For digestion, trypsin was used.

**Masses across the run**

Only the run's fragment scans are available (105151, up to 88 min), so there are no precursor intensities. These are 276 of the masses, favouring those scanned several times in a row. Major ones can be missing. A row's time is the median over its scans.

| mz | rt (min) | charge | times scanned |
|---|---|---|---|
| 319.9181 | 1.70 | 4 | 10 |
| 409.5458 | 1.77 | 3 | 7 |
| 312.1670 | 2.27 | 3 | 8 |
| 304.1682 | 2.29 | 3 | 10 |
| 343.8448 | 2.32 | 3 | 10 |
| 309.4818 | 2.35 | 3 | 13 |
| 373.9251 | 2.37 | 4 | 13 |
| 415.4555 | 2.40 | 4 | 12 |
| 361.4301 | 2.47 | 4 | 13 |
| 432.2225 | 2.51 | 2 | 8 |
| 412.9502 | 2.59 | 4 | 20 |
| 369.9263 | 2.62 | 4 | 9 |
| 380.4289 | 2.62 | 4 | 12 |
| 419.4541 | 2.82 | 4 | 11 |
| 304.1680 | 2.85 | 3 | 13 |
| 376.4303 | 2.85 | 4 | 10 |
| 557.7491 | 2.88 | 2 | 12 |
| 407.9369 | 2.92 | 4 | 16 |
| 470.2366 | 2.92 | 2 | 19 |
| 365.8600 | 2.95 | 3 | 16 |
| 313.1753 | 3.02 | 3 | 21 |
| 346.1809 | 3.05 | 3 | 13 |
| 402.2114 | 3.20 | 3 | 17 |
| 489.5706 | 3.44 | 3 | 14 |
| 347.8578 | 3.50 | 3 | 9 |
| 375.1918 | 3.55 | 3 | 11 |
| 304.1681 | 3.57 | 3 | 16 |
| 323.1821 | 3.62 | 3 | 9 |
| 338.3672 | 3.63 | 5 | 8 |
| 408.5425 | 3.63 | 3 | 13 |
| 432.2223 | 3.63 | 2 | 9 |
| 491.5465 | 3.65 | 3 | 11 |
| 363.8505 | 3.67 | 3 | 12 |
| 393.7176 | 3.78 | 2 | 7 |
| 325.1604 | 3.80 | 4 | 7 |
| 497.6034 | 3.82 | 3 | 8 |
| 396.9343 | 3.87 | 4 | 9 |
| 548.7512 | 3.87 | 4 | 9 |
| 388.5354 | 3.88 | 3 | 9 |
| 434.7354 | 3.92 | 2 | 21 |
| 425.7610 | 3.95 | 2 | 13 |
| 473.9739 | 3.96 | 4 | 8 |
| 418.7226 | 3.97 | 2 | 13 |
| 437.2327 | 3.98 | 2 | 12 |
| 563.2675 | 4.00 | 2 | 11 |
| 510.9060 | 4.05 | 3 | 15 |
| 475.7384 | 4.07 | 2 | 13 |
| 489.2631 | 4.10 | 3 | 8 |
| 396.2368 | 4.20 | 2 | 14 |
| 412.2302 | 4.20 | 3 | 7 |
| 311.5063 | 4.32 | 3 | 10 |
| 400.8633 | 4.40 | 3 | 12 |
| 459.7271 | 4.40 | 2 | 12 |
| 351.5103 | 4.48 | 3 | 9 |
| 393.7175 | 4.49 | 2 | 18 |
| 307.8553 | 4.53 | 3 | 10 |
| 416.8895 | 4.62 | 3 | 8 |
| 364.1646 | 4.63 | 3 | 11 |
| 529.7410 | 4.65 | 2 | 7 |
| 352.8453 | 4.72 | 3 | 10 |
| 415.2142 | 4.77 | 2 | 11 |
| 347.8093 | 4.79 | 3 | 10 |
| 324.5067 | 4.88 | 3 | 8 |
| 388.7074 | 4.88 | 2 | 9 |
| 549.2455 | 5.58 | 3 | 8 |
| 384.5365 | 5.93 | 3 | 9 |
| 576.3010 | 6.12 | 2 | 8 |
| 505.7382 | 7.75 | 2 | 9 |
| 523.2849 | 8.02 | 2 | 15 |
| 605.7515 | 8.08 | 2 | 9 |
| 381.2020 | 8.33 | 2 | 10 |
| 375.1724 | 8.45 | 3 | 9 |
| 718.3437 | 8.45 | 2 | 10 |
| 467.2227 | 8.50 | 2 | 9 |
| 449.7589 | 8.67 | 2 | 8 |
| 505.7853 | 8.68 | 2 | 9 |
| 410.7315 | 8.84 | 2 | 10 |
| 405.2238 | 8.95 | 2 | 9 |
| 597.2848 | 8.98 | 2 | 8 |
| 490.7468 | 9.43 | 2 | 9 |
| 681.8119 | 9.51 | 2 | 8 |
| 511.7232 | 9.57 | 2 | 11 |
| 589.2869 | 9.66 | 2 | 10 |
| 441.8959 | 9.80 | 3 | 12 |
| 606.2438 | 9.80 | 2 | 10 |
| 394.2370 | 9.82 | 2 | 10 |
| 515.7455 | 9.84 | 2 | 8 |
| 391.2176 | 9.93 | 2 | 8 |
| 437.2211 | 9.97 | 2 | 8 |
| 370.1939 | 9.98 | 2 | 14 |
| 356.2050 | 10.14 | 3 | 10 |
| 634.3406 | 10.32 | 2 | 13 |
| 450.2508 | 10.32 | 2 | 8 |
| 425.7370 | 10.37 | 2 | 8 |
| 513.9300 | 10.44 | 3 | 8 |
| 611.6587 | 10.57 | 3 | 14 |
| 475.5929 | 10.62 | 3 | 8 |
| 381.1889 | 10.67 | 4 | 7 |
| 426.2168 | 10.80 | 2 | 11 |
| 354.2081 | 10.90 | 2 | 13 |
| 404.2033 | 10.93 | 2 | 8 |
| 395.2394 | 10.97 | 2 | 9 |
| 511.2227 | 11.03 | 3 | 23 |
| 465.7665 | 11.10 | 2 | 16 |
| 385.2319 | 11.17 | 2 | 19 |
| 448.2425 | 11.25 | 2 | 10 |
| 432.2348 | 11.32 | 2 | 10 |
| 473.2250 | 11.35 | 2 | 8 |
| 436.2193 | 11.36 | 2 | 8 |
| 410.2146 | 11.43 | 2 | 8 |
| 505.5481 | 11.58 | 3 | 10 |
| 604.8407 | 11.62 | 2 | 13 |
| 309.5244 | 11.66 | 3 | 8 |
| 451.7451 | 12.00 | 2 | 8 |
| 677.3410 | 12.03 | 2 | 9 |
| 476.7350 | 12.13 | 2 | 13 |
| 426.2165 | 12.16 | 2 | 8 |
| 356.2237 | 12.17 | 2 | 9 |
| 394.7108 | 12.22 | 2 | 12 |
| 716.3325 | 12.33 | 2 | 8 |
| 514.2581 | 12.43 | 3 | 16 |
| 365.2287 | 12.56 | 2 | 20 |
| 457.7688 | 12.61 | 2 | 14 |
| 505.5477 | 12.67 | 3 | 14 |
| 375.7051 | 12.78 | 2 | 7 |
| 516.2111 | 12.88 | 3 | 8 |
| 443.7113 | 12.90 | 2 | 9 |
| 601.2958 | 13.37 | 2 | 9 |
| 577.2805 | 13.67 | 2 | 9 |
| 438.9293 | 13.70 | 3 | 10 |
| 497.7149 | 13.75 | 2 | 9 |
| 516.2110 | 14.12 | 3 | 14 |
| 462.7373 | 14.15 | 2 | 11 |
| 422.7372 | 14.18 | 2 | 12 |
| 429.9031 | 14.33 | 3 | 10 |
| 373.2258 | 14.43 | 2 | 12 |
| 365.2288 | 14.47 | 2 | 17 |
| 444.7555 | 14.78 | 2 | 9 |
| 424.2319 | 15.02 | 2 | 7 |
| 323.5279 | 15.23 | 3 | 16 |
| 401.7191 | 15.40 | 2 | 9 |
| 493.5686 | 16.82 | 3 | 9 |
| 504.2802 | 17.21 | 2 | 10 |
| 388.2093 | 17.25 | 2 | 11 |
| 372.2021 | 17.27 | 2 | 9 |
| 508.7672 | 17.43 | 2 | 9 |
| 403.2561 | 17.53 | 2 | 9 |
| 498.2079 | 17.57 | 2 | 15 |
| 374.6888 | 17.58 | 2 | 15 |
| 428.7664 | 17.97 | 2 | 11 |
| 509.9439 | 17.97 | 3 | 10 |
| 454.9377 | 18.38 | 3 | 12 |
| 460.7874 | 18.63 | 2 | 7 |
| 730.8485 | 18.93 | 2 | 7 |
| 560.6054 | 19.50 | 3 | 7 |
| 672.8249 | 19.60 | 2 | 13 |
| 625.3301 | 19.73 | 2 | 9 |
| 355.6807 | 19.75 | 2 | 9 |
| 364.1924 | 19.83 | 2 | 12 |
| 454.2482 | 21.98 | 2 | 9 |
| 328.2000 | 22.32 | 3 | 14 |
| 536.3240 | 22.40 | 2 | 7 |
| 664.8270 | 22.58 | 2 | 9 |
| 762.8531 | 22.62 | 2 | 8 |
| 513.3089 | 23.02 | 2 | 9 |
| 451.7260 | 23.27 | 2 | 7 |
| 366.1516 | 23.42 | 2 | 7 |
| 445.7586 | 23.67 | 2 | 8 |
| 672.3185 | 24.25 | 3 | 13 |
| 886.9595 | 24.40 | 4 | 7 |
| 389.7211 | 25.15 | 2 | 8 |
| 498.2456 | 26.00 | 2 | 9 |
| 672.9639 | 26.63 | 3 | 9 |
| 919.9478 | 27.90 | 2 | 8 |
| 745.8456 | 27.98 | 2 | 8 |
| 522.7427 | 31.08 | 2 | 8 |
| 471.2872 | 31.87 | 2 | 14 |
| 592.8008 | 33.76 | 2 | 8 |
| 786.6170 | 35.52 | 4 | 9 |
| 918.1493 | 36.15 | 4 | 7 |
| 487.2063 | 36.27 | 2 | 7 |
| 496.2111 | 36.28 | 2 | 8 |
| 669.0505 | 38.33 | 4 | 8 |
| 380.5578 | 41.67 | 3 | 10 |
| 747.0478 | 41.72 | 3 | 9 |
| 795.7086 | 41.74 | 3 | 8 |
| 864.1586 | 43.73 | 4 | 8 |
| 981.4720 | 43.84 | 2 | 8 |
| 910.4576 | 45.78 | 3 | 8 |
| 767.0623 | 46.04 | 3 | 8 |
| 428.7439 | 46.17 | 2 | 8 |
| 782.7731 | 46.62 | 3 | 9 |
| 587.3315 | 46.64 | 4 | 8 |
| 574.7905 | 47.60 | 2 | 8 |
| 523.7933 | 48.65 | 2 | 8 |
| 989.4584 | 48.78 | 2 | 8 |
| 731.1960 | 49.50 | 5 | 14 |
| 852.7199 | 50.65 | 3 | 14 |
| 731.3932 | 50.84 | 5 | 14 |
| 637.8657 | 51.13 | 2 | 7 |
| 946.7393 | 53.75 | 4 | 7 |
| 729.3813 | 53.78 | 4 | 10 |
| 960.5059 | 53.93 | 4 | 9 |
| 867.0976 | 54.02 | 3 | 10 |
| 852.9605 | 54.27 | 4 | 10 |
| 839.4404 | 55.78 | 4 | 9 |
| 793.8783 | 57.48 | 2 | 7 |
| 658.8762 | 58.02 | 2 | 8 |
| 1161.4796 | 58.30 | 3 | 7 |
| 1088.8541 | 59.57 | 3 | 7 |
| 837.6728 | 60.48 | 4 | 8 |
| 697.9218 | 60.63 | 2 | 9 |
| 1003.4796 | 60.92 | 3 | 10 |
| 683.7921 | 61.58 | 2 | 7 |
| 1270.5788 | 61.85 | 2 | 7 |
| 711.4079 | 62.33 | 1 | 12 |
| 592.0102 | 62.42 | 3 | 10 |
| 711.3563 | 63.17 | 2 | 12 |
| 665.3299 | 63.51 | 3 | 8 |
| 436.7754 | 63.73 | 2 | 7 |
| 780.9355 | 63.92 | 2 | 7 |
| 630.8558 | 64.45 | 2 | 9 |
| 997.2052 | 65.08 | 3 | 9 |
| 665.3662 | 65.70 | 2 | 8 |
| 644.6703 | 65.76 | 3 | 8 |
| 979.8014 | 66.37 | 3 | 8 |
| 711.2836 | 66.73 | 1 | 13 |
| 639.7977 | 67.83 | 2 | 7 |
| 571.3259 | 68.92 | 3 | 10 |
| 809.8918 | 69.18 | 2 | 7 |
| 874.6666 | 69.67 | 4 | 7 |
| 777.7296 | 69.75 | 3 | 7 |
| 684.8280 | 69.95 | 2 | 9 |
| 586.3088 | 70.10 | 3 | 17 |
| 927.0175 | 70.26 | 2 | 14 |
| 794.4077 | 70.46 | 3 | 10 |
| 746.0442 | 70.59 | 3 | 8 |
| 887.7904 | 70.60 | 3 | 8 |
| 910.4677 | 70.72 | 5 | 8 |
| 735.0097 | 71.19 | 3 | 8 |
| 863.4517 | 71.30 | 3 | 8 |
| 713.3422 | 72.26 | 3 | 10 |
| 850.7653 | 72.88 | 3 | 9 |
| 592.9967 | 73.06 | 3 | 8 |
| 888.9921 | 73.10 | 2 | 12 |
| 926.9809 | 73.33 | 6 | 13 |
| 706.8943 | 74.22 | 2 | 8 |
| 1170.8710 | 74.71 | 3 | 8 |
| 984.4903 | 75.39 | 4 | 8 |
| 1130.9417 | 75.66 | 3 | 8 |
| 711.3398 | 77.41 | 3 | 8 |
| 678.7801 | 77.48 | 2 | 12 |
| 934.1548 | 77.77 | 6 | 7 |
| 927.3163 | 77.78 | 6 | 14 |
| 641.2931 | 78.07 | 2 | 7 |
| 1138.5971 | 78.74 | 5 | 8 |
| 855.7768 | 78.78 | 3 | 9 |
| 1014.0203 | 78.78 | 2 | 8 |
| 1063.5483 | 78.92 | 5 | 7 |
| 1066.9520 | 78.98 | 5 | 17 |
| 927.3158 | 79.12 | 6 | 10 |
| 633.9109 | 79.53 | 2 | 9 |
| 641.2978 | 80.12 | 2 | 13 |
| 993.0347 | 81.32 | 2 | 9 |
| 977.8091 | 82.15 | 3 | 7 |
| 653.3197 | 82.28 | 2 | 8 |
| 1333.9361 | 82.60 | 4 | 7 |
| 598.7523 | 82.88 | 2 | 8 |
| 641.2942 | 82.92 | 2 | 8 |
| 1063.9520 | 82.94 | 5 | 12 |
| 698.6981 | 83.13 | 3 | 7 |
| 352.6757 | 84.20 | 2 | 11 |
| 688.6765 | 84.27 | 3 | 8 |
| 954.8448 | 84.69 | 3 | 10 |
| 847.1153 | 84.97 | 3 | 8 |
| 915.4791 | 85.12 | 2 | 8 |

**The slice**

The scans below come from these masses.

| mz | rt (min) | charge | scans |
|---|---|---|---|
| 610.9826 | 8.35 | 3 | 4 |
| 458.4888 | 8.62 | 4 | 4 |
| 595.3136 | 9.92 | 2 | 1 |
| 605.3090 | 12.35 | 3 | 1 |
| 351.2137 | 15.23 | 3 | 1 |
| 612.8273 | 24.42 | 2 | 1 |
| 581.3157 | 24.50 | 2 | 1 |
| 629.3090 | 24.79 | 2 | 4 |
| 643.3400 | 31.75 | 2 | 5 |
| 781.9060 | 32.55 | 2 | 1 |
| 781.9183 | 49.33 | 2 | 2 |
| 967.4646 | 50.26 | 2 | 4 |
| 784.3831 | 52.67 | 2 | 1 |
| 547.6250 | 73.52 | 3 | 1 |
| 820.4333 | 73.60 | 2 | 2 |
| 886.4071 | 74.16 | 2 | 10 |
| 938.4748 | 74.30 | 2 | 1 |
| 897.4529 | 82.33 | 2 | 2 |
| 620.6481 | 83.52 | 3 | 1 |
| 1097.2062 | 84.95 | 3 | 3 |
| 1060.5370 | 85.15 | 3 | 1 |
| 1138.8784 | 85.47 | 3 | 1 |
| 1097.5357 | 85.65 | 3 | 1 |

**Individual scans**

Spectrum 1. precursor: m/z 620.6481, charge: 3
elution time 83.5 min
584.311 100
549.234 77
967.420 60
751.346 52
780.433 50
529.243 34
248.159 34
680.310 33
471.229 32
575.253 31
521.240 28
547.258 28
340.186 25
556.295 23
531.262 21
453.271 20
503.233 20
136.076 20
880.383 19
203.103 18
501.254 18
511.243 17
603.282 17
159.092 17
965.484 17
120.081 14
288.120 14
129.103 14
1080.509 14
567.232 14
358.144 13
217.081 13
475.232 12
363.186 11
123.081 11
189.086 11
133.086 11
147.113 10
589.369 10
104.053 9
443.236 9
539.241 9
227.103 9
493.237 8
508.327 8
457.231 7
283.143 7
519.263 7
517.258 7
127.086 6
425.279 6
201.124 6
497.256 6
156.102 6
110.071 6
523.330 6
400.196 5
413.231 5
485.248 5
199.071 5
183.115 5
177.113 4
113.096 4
Leading candidate: MPELIPVLSEAMWDTK
Certainty: 0.99
Other contenders: none in contention
What each peak is: 147.113 y1 | 248.159 y2 | 363.186 y3 | 680.310 y5 | 751.346 y6 | 880.383 y7 | 967.420 y8 | 1080.509 y9 | 358.144 b3 | 471.229 b4 | 584.311 b5 | 780.433 b7 | 129.103 y1-H2O | 531.262 y4-H2O | 443.236 a4 | 189.086 internal SE-CO | 199.071 internal SE-H2O | 201.124 internal LS | 217.081 internal SE | 227.103 internal PE | 288.120 internal SEA | 340.186 internal PEL | 453.271 internal PELI | 104.053 M immonium | 159.092 W immonium

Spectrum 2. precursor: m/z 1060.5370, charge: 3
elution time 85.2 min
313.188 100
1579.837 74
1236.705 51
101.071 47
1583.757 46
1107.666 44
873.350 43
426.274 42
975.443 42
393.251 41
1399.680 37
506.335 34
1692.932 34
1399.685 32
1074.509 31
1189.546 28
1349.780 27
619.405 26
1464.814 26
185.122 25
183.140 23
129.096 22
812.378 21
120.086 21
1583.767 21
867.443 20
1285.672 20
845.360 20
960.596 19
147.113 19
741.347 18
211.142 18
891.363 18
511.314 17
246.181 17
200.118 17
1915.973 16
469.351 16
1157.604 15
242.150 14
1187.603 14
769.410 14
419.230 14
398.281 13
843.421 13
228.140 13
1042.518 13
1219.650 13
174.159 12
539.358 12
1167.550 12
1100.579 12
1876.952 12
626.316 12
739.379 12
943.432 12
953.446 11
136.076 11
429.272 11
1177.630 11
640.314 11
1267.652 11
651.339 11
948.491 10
Leading candidate: GFLTPNLWEVQPLTPSPLDVYADYASASK
Certainty: 0.90
Other contenders: none in contention
What each peak is: 147.113 y1 | 626.316 y6 | 741.347 y7 | 812.378 y8 | 975.443 y9 | 1074.509 y10 | 1189.546 y11 | 1399.680 y13 | 1583.757 y15 | 419.230 b4 | 1157.604 b10 | 1285.672 b11 | 1876.952 y18-H2O | 1267.652 b11-H2O | 1579.837 b14-NH3 | 640.314 internal PNLWE | 739.379 internal PNLWEV | 101.071 Q immonium | 136.076 Y immonium

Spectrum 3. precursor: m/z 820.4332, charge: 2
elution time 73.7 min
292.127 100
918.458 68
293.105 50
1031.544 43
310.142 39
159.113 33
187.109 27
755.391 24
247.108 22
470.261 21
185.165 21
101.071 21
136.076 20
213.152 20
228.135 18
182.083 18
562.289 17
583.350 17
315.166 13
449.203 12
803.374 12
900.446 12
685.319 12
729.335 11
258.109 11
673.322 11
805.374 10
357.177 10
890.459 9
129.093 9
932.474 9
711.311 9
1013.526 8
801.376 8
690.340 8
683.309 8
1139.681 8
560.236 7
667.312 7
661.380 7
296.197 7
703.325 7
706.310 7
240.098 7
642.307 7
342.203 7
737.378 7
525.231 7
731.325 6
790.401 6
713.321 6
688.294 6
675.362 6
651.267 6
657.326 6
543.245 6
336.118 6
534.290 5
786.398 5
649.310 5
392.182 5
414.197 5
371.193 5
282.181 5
Leading candidate: IVEQLGDYLISVQY
Certainty: 0.99
Other contenders: none in contention
What each peak is: 182.083 y1 | 310.142 y2 | 342.203 b3 | 470.261 b4 | 583.350 b5 | 755.391 b7 | 918.458 b8 | 1031.544 b9 | 292.127 y2-H2O | 392.182 y3-NH3 | 737.378 b7-H2O | 900.446 b8-H2O | 1013.526 b9-H2O | 185.165 a2 | 890.459 a8 | 315.166 internal SVQ | 336.118 internal GDY | 357.177 internal VEQ | 371.193 internal EQL | 414.197 internal QLGD | 449.203 internal LGDY | 101.071 Q immonium | 136.076 Y immonium

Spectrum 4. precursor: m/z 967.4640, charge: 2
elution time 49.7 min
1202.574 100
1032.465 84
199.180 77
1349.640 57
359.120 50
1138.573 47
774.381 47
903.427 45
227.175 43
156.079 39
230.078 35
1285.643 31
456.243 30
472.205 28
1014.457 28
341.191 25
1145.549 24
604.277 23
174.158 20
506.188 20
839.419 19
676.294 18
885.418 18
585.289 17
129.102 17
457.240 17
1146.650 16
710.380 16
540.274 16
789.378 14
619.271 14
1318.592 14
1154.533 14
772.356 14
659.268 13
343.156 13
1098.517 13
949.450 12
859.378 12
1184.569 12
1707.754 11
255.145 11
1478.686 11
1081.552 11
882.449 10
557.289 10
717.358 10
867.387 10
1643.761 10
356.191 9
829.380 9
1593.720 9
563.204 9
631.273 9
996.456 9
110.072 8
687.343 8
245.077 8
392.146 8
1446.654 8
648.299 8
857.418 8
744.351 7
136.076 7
Leading candidate: IINDEFGIEEGLM[Oxidation]TTVH
Certainty: 0.99
Other contenders: none in contention
What each peak is: 156.079 y1 | 255.145 y2 | 356.191 y3 | 457.240 y4 | 604.277 y5 | 717.358 y6 | 774.381 y7 | 903.427 y8 | 1032.465 y9 | 1145.549 y10 | 1202.574 y11 | 1349.640 y12 | 1478.686 y13 | 1593.720 y14 | 1707.754 y15 | 227.175 b2 | 456.243 b4 | 585.289 b5 | 789.378 b7 | 540.274 y5-CH4SO | 710.380 y7-CH4SO | 1014.457 y9-H2O | 1081.552 y10-CH4SO | 1138.573 y11-CH4SO | 1184.569 y11-H2O | 1285.643 y12-CH4SO | 1643.761 y15-CH4SO | 772.356 b7-NH3 | 199.180 a2 | 230.078 internal ND | 245.077 internal DE | 359.120 internal NDE | 392.146 internal DEF | 472.205 internal INDE | 506.188 internal NDEF | 110.072 H immonium

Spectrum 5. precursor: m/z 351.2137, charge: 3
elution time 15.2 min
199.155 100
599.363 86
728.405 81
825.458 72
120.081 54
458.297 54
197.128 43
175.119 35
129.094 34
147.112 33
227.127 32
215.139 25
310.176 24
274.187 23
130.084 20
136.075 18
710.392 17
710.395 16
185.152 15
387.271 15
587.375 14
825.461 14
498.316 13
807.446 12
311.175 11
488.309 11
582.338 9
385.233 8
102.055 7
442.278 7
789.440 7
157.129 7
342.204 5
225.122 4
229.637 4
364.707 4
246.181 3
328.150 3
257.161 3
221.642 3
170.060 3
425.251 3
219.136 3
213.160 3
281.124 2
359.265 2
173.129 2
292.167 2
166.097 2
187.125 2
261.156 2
Leading candidate: LVEVPAAPVR as its M+1 isotope
Certainty: 0.15
Other contenders: TTFVRSIVK as its M+1 isotope - 0.10; another sequence or form - 0.75
What each peak is under the best match: 175.119 y1 | 274.187 y2 | 442.278 y4 | 221.642 y4^2 | 257.161 y5^2 | 213.160 b2 | 342.204 b3 | 425.251 y4-NH3 | 102.055 E immonium

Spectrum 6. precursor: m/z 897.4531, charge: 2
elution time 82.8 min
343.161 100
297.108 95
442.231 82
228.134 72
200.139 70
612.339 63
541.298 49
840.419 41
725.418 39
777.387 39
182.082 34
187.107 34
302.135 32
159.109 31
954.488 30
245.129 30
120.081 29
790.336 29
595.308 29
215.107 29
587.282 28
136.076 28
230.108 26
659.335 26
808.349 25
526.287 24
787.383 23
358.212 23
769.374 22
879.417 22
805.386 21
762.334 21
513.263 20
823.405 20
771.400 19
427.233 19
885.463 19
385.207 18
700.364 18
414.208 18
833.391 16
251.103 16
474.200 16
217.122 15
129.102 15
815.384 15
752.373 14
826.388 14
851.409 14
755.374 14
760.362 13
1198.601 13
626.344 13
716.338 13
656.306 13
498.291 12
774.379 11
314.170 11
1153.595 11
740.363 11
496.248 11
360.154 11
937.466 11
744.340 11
Leading candidate: NIDVVAINDPFISVDY
Certainty: 0.99
Other contenders: none in contention
What each peak is: 182.082 y1 | 297.108 y2 | 840.419 y7 | 228.134 b2 | 343.161 b3 | 442.231 b4 | 541.298 b5 | 612.339 b6 | 725.418 b7 | 954.488 b9 | 1198.601 b11 | 595.308 b6-NH3 | 937.466 b9-NH3 | 200.139 a2 | 187.107 internal SV | 245.129 internal PF | 302.135 internal SVD | 314.170 internal DVV | 358.212 internal PFI | 360.154 internal DPF | 385.207 internal DVVA | 474.200 internal NDPF | 659.335 internal PFISVD | 120.081 F immonium | 136.076 Y immonium

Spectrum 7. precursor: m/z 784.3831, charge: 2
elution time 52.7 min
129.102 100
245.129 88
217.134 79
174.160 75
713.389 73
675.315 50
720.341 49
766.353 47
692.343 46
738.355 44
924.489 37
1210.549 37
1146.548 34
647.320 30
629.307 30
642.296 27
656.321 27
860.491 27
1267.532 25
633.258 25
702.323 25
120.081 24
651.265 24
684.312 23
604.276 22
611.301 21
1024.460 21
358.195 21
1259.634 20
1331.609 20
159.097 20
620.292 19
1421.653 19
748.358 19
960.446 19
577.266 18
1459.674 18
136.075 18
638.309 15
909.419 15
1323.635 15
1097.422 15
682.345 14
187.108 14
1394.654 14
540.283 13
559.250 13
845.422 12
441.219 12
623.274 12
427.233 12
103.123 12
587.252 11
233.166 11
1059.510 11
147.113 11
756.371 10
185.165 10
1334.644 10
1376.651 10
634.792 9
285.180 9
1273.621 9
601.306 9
Leading candidate: PFISVDYAAYM[Oxidation]FK
Certainty: 0.90
Other contenders: none in contention
What each peak is: 147.113 y1 | 441.219 y3 | 604.276 y4 | 675.315 y5 | 909.419 y7 | 1024.460 y8 | 1210.549 y10 | 1323.635 y11 | 245.129 b2 | 1421.653 b12 | 129.102 y1-H2O | 540.283 y4-CH4SO | 587.252 y4-NH3 | 845.422 y7-CH4SO | 960.446 y8-CH4SO | 1146.548 y10-CH4SO | 1259.634 y11-CH4SO | 427.233 b4-H2O | 217.134 a2 | 120.081 F immonium | 136.075 Y immonium

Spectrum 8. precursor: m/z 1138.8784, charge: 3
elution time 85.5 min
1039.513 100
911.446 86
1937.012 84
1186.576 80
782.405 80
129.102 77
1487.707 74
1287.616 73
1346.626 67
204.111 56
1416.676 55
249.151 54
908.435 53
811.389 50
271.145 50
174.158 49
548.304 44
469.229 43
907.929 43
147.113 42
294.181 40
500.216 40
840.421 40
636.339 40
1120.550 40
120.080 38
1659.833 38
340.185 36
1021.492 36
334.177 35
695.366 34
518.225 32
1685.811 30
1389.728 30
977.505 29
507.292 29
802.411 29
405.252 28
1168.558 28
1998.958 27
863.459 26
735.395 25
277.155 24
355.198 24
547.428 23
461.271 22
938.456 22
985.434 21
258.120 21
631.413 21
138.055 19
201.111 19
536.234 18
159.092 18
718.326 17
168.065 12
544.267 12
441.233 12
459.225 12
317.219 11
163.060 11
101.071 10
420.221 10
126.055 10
Leading candidate: EFGTTPEKPEETPLEELAETFQESFSGSLGK
Certainty: 0.99
Other contenders: none in contention
What each peak is: 147.113 y1 | 317.219 y3 | 461.271 y5 | 548.304 y6 | 695.366 y7 | 782.405 y8 | 911.446 y9 | 1039.513 y10 | 1186.576 y11 | 1287.616 y12 | 1416.676 y13 | 1487.707 y14 | 536.234 b5 | 1346.626 b12 | 1685.811 b15 | 907.929 b16^2 | 1998.958 b18 | 129.102 y1-H2O | 1021.492 y10-H2O | 1168.558 y11-H2O | 518.225 b5-H2O | 340.185 internal PLE | 355.198 internal PEK | 441.233 internal ETPL | 469.229 internal PLEE | 101.071 Q immonium | 120.080 F immonium | 908.435 b16^2+i

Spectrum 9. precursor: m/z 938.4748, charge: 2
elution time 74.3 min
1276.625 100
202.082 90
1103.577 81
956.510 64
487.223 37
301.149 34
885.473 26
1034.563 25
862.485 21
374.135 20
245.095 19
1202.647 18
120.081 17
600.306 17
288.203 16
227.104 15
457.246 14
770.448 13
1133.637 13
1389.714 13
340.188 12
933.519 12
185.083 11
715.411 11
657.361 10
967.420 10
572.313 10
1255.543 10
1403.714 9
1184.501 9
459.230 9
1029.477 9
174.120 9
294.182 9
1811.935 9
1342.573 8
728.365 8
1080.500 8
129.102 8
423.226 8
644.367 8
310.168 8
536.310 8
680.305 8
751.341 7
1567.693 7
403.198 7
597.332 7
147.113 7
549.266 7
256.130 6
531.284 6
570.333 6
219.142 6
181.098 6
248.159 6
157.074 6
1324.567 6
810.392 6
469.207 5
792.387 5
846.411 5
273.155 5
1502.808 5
Against scan 1, the neutral mass is about 16.01 Da heavier. Recurring here: scan 1's y1, y2, y5, y6, y8 and y9.
Leading candidate: M[Oxidation]PELIPVLSEAMWDTK
Certainty: 0.70
Other contenders: MP[Oxidation]ELIPVLSEAMWDTK - 0.20
What each peak is under the best match: 147.113 y1 | 248.159 y2 | 549.266 y4 | 680.305 y5 | 751.341 y6 | 967.420 y8 | 1080.500 y9 | 1276.625 y11 | 1389.714 y12 | 1502.808 y13 | 245.095 b2 | 374.135 b3 | 487.223 b4 | 600.306 b5 | 129.102 y1-H2O | 181.098 b2-CH4SO | 423.226 b4-CH4SO | 469.207 b4-H2O | 536.310 b5-CH4SO | 459.230 a4 | 572.313 a5 | 340.188 internal PEL

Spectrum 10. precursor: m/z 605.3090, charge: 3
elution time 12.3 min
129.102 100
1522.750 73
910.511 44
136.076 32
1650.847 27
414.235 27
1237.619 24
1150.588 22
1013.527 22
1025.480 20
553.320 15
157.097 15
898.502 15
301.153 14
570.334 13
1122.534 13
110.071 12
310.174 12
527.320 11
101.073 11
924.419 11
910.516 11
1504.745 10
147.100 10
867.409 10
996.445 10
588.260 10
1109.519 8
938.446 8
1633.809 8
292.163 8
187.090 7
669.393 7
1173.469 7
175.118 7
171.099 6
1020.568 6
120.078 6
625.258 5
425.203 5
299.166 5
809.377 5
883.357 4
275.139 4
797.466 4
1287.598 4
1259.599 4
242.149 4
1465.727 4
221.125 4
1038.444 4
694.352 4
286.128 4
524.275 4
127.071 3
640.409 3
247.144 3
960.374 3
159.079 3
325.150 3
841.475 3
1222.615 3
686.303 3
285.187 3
Leading candidate: YKGEVSHDGSNLIIN[Ammonia-loss]GK
Certainty: 0.75
Other contenders: another sequence or form - 0.25
What each peak is: 301.153 y3 | 414.235 y4 | 527.320 y5 | 640.409 y6 | 841.475 y8 | 898.502 y9 | 1013.527 y10 | 1150.588 y11 | 1237.619 y12 | 1465.727 y14 | 1522.750 y15 | 1650.847 y16 | 292.163 b2 | 1287.598 b12 | 129.102 y1-H2O | 1504.745 y15-H2O | 1633.809 y16-NH3 | 275.139 b2-NH3 | 1259.599 a12 | 110.071 H immonium | 136.076 Y immonium

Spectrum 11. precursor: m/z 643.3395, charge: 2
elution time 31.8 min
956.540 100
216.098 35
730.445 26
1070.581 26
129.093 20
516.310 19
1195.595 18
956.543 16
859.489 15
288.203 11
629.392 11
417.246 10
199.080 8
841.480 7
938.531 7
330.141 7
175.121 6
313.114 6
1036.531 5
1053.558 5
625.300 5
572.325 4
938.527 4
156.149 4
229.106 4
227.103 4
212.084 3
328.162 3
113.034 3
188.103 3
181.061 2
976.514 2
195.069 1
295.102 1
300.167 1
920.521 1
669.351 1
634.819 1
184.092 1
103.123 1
Leading candidate: TNNPETLVELR
Certainty: 0.99
Other contenders: none in contention
What each peak is: 175.121 y1 | 288.203 y2 | 417.246 y3 | 516.310 y4 | 629.392 y5 | 730.445 y6 | 859.489 y7 | 956.540 y8 | 1070.581 y9 | 216.098 b2 | 330.141 b3 | 841.480 y7-H2O | 938.531 y8-H2O | 1053.558 y9-NH3 | 313.114 b3-NH3 | 188.103 a2 | 227.103 internal PE

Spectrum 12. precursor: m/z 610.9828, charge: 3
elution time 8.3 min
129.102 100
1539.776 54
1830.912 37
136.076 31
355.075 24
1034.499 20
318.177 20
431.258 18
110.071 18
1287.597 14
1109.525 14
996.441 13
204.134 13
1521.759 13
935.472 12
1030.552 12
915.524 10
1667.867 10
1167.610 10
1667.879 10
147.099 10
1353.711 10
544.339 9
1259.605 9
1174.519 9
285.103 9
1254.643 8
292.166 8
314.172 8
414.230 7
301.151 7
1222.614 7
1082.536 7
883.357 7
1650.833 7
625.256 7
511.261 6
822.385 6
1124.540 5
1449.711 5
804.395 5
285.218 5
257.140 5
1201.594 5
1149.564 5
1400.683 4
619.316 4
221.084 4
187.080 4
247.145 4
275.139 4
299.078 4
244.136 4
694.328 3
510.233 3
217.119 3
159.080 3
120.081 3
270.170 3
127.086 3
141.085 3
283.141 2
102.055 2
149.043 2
Leading candidate: YKGEVSHDGSNLIINGK
Certainty: 0.99
Other contenders: none in contention
What each peak is: 204.134 y2 | 318.177 y3 | 431.258 y4 | 915.524 y9 | 1030.552 y10 | 1167.610 y11 | 1254.643 y12 | 1353.711 y13 | 1539.776 y15 | 1667.867 y16 | 292.166 b2 | 1174.519 b11 | 1287.597 b12 | 1400.683 b13 | 129.102 y1-H2O | 301.151 y3-NH3 | 619.316 y12-NH3^2 | 1521.759 y15-H2O | 1650.833 y16-NH3 | 275.139 b2-NH3 | 1259.605 a12 | 102.055 E immonium | 110.071 H immonium | 136.076 Y immonium

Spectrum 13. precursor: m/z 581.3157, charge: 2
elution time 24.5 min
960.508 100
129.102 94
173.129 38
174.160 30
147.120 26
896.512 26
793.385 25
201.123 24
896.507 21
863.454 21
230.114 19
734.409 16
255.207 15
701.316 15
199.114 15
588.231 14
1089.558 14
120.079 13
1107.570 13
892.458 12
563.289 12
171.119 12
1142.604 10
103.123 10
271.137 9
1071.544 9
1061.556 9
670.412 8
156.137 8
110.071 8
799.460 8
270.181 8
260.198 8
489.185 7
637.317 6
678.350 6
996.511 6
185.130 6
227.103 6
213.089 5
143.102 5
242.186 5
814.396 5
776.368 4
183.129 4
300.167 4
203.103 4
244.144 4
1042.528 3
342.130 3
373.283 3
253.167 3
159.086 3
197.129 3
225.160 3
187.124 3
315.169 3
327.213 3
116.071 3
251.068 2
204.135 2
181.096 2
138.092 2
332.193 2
Leading candidate: VTPEDM[Oxidation]VLLK as its M+1 isotope
Certainty: 0.99
Other contenders: none in contention
What each peak is: 260.198 y2 | 373.283 y3 | 734.409 y6 | 863.454 y7 | 960.508 y8 | 1061.556 y9 | 201.123 b2 | 129.102 y1-H2O | 242.186 y2-H2O | 670.412 y6-CH4SO | 799.460 y7-CH4SO | 896.512 y8-CH4SO | 996.511 b9-H2O | 173.129 a2 | 270.181 a3 | 342.130 internal PED | 588.231 internal PEDM[Oxidation]V | 701.316 internal PEDM[Oxidation]VL

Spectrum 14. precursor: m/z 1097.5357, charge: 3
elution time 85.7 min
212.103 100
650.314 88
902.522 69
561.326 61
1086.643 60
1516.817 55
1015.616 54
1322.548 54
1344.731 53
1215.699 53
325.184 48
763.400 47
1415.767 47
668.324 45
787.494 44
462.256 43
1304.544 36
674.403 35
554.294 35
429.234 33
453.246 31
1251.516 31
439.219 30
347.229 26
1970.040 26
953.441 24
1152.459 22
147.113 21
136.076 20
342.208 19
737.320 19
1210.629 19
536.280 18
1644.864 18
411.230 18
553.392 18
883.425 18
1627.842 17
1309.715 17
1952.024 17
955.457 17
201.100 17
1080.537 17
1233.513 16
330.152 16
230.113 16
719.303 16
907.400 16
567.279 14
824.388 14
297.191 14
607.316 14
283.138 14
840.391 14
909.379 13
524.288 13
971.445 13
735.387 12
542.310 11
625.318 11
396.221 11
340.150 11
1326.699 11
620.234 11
Leading candidate: YGSSAGN[Deamidated]VGDEGGVAPNIQTAEEALDLIVDSIK
Certainty: 0.85
Other contenders: another sequence or form - 0.15
What each peak is: 147.113 y1 | 347.229 y3 | 462.256 y4 | 561.326 y5 | 674.403 y6 | 787.494 y7 | 902.522 y8 | 1015.616 y9 | 1086.643 y10 | 1215.699 y11 | 1344.731 y12 | 1415.767 y13 | 1516.817 y14 | 1644.864 y15 | 737.320 b8 | 1152.459 b13 | 1251.516 b14 | 1322.548 b15 | 1326.699 y12-H2O | 1627.842 y15-NH3 | 1952.024 y18-NH3 | 620.234 b7-H2O | 719.303 b8-H2O | 1233.513 b14-H2O | 1304.544 b15-H2O | 212.103 internal PN | 230.113 internal QT | 453.246 internal PNIQ | 554.294 internal PNIQT | 136.076 Y immonium

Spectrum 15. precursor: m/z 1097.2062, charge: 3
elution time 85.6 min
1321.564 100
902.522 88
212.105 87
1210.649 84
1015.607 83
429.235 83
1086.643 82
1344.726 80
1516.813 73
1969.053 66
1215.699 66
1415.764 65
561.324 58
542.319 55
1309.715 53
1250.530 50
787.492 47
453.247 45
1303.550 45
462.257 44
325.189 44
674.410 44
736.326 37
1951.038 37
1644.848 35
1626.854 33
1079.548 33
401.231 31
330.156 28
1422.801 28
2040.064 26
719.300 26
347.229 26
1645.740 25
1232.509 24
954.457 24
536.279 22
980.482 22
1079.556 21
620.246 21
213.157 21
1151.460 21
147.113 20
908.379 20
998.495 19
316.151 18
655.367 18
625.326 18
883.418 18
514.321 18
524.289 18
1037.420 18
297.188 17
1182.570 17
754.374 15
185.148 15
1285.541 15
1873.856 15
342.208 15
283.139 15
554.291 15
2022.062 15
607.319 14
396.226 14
Compared with scan 14, this peptide measures about 0.99 Da lighter. The peaks in common include scan 14's y6, y7, y8, y9, y10, y12, y13 and y14. Shifted by that mass: scan 14's b8 to 736.326, b13 to 1151.460, b14 to 1250.530, b15 to 1321.564.
Leading candidate: YGSSAGNVGDEGGVAPNIQTAEEALDLIVDSIK
Certainty: 0.99
Other contenders: none in contention
What each peak is: 147.113 y1 | 347.229 y3 | 462.257 y4 | 561.324 y5 | 674.410 y6 | 787.492 y7 | 902.522 y8 | 1015.607 y9 | 1086.643 y10 | 1344.726 y12 | 1415.764 y13 | 1516.813 y14 | 1969.053 y18 | 736.326 b8 | 908.379 b10 | 1037.420 b11 | 1151.460 b13 | 1250.530 b14 | 1321.564 b15 | 1645.740 b18 | 1626.854 y15-H2O | 1951.038 y18-H2O | 2022.062 y19-H2O | 719.300 b8-NH3 | 1232.509 b14-H2O | 1303.550 b15-H2O | 212.105 internal PN | 283.139 internal APN | 316.151 internal DSI | 325.189 internal PNI | 396.226 internal APNI | 453.247 internal PNIQ | 554.291 internal PNIQT | 625.326 internal PNIQTA

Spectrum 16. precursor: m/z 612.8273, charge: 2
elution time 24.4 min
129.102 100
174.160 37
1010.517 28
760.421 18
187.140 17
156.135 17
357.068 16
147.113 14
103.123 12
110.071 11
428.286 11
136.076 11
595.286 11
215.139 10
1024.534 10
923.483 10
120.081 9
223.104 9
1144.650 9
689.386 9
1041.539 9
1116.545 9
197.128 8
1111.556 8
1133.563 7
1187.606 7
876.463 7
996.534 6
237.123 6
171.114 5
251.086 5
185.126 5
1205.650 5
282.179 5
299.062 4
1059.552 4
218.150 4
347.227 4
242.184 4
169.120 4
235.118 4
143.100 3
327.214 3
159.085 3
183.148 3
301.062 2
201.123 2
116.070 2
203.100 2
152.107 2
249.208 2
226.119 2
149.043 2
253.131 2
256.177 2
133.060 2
Leading candidate: LTSYAQDVLSK
Certainty: 0.99
Other contenders: none in contention
What each peak is: 147.113 y1 | 347.227 y3 | 689.386 y6 | 760.421 y7 | 923.483 y8 | 1010.517 y9 | 1111.556 y10 | 215.139 b2 | 129.102 y1-H2O | 428.286 y4-H2O | 197.128 b2-H2O | 136.076 Y immonium

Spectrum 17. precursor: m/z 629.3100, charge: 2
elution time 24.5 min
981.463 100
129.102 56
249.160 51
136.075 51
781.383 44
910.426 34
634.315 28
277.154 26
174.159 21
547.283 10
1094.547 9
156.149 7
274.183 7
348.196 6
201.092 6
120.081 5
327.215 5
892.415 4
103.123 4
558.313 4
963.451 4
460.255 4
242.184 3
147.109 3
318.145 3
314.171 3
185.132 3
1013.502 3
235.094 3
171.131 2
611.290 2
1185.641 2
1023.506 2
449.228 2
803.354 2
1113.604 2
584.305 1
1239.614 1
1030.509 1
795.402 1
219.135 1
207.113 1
Leading candidate: YLAEFSSGEVR
Certainty: 0.99
Other contenders: none in contention
What each peak is: 460.255 y4 | 547.283 y5 | 634.315 y6 | 781.383 y7 | 910.426 y8 | 981.463 y9 | 1094.547 y10 | 277.154 b2 | 348.196 b3 | 892.415 y8-H2O | 963.451 y9-H2O | 249.160 a2 | 314.171 internal LAE | 120.081 F immonium | 136.075 Y immonium

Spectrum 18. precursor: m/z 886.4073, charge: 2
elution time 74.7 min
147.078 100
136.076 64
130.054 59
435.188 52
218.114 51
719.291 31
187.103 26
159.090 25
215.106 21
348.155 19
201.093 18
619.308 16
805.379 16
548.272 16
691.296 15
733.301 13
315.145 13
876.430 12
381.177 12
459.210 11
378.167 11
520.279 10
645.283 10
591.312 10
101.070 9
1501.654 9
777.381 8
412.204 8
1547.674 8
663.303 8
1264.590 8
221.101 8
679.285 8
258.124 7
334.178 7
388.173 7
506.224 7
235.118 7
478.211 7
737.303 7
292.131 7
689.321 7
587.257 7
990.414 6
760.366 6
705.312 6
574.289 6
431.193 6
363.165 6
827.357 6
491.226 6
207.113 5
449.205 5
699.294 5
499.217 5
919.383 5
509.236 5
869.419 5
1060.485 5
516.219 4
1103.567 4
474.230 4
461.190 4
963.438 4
Leading candidate: unidentified

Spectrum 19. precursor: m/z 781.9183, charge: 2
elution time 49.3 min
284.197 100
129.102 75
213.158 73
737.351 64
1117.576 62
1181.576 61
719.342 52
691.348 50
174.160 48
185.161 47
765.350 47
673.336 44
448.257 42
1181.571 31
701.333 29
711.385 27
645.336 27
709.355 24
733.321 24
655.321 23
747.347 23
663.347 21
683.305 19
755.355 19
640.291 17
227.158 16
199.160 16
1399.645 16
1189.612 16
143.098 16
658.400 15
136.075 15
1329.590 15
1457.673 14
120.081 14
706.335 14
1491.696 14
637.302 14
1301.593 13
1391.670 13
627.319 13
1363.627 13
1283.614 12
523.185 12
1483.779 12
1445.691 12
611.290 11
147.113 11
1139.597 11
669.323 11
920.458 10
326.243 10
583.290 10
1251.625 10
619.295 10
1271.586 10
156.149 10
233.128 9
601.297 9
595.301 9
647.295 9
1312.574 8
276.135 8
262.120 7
Leading candidate: VIAVPYDM[Oxidation]PIPGFK
Certainty: 0.90
Other contenders: none in contention
What each peak is: 147.113 y1 | 448.257 y4 | 658.400 y6 | 920.458 y8 | 213.158 b2 | 284.197 b3 | 129.102 y1-H2O | 185.161 a2 | 523.185 internal PYDM[Oxidation] | 733.321 internal PYDM[Oxidation]PI | 120.081 F immonium | 136.075 Y immonium

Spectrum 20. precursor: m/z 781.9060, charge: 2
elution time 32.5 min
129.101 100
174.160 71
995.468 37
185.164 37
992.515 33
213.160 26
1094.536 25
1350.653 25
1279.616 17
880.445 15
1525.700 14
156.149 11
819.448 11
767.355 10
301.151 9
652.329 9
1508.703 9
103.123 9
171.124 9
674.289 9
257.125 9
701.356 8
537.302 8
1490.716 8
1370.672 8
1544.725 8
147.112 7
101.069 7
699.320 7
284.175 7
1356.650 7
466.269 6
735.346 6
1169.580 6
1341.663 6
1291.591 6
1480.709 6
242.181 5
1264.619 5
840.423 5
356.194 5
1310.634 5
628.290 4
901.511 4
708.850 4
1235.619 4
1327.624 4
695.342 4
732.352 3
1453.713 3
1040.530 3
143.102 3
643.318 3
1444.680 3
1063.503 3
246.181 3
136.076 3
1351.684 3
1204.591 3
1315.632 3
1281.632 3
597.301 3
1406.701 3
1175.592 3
Leading candidate: IVAGQVDLDDAGYVK
Certainty: 0.99
Other contenders: none in contention
What each peak is: 147.112 y1 | 246.181 y2 | 466.269 y4 | 537.302 y5 | 652.329 y6 | 767.355 y7 | 880.445 y8 | 995.468 y9 | 1094.536 y10 | 1279.616 y12 | 1350.653 y13 | 213.160 b2 | 129.101 y1-H2O | 1204.591 y11-H2O | 185.164 a2 | 257.125 internal AGQ | 356.194 internal VAGQ | 136.076 Y immonium

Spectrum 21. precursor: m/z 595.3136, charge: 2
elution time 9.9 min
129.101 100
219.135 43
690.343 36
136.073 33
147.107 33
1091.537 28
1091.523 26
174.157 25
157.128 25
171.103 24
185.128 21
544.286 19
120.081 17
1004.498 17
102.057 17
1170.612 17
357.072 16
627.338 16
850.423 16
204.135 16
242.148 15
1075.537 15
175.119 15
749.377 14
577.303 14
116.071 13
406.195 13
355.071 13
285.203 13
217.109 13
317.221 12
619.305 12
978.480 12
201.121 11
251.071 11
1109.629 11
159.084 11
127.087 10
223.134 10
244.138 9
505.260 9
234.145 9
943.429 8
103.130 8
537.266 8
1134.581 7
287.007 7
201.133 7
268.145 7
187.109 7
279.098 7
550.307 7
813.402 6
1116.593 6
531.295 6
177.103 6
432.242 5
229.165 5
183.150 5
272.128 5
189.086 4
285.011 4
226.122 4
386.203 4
Leading candidate: IASNLANVGDSK as its M+1 isotope
Certainty: 0.75
Other contenders: LASNLANVGDSK as its M+1 isotope - 0.15
What each peak is under the best match: 234.145 y2 | 406.195 y4 | 505.260 y5 | 619.305 y6 | 690.343 y7 | 1004.498 y10 | 1075.537 y11 | 185.128 b2 | 386.203 b4 | 129.101 y1-H2O

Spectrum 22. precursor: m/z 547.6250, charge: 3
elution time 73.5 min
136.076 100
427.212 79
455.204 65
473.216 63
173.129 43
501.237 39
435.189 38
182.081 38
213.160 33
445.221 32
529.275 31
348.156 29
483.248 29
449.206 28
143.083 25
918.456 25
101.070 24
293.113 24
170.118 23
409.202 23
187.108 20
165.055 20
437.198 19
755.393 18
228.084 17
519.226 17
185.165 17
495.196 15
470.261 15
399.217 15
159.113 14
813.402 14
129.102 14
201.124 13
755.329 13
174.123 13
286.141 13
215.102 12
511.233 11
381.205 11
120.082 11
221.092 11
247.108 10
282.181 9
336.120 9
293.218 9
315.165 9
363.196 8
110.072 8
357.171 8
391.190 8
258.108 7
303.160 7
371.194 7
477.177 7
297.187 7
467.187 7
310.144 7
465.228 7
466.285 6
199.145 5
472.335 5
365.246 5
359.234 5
Leading candidate: IVEQLGDYLISVQY as its M+1 isotope
Certainty: 0.99
Other contenders: none in contention
What each peak is: 182.081 y1 | 213.160 b2 | 470.261 b4 | 755.393 b7 | 918.456 b8 | 293.113 y2-NH3 | 185.165 a2 | 286.141 internal LGD | 315.165 internal SVQ | 336.120 internal GDY | 371.194 internal EQL | 449.206 internal LGDY | 101.070 Q immonium | 136.076 Y immonium

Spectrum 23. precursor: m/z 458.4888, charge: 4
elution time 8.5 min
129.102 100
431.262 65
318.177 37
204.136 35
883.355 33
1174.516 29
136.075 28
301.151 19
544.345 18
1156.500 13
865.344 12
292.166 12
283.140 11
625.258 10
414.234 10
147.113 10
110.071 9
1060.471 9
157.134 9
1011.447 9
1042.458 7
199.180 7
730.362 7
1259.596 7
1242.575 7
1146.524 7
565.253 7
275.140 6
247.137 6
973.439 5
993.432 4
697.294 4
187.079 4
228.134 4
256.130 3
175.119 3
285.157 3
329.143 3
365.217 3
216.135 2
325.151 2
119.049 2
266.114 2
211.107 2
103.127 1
Same neutral mass as scan 12, in a different charge state and at about the same time. Shared peaks include scan 12's b2, b11, y2, y3 and y4.
Leading candidate: YKGEVSHDGSNLIINGK
Certainty: 0.98
Other contenders: none in contention
What each peak is: 147.113 y1 | 204.136 y2 | 318.177 y3 | 431.262 y4 | 216.135 y4^2 | 544.345 y5 | 292.166 b2 | 973.439 b9 | 325.151 b9^3 | 1060.471 b10 | 1174.516 b11 | 129.102 y1-H2O | 301.151 y3-NH3 | 414.234 y4-NH3 | 275.140 b2-NH3 | 1042.458 b10-H2O | 1156.500 b11-H2O | 1146.524 a11 | 228.134 internal NL | 285.157 internal ING | 110.071 H immonium | 136.075 Y immonium

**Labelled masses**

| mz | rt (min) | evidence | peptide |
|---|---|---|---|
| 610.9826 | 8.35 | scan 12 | YKGEVSHDGSNLIINGK |
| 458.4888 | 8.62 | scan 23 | YKGEVSHDGSNLIINGK |
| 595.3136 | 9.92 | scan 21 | IASNLANVGDSK as its M+1 isotope (I or L uncertain) |
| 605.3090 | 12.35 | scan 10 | YKGEVSHDGSNLIIN[Ammonia-loss]GK (uncertain) |
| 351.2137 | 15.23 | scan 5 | LVEVPAAPVR as its M+1 isotope (only a guess) |
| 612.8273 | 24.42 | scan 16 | LTSYAQDVLSK |
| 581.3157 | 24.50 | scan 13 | VTPEDM[Oxidation]VLLK as its M+1 isotope |
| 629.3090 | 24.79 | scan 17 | YLAEFSSGEVR |
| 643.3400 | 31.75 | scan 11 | TNNPETLVELR |
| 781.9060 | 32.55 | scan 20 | IVAGQVDLDDAGYVK |
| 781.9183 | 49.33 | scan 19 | VIAVPYDM[Oxidation]PIPGFK |
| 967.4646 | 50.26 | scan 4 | IINDEFGIEEGLM[Oxidation]TTVH |
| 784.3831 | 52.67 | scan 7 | PFISVDYAAYM[Oxidation]FK |
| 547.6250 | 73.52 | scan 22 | IVEQLGDYLISVQY as its M+1 isotope |
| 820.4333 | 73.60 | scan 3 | IVEQLGDYLISVQY |
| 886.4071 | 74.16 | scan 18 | unlabelled |
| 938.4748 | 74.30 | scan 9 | M[Oxidation]PELIPVLSEAMWDTK (site uncertain) |
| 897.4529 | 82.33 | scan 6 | NIDVVAINDPFISVDY |
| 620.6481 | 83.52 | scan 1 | MPELIPVLSEAMWDTK |
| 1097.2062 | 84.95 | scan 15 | YGSSAGNVGDEGGVAPNIQTAEEALDLIVDSIK |
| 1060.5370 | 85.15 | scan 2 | GFLTPNLWEVQPLTPSPLDVYADYASASK |
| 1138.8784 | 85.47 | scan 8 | EFGTTPEKPEETPLEELAETFQESFSGSLGK |
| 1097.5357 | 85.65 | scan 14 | YGSSAGN[Deamidated]VGDEGGVAPNIQTAEEALDLIVDSIK |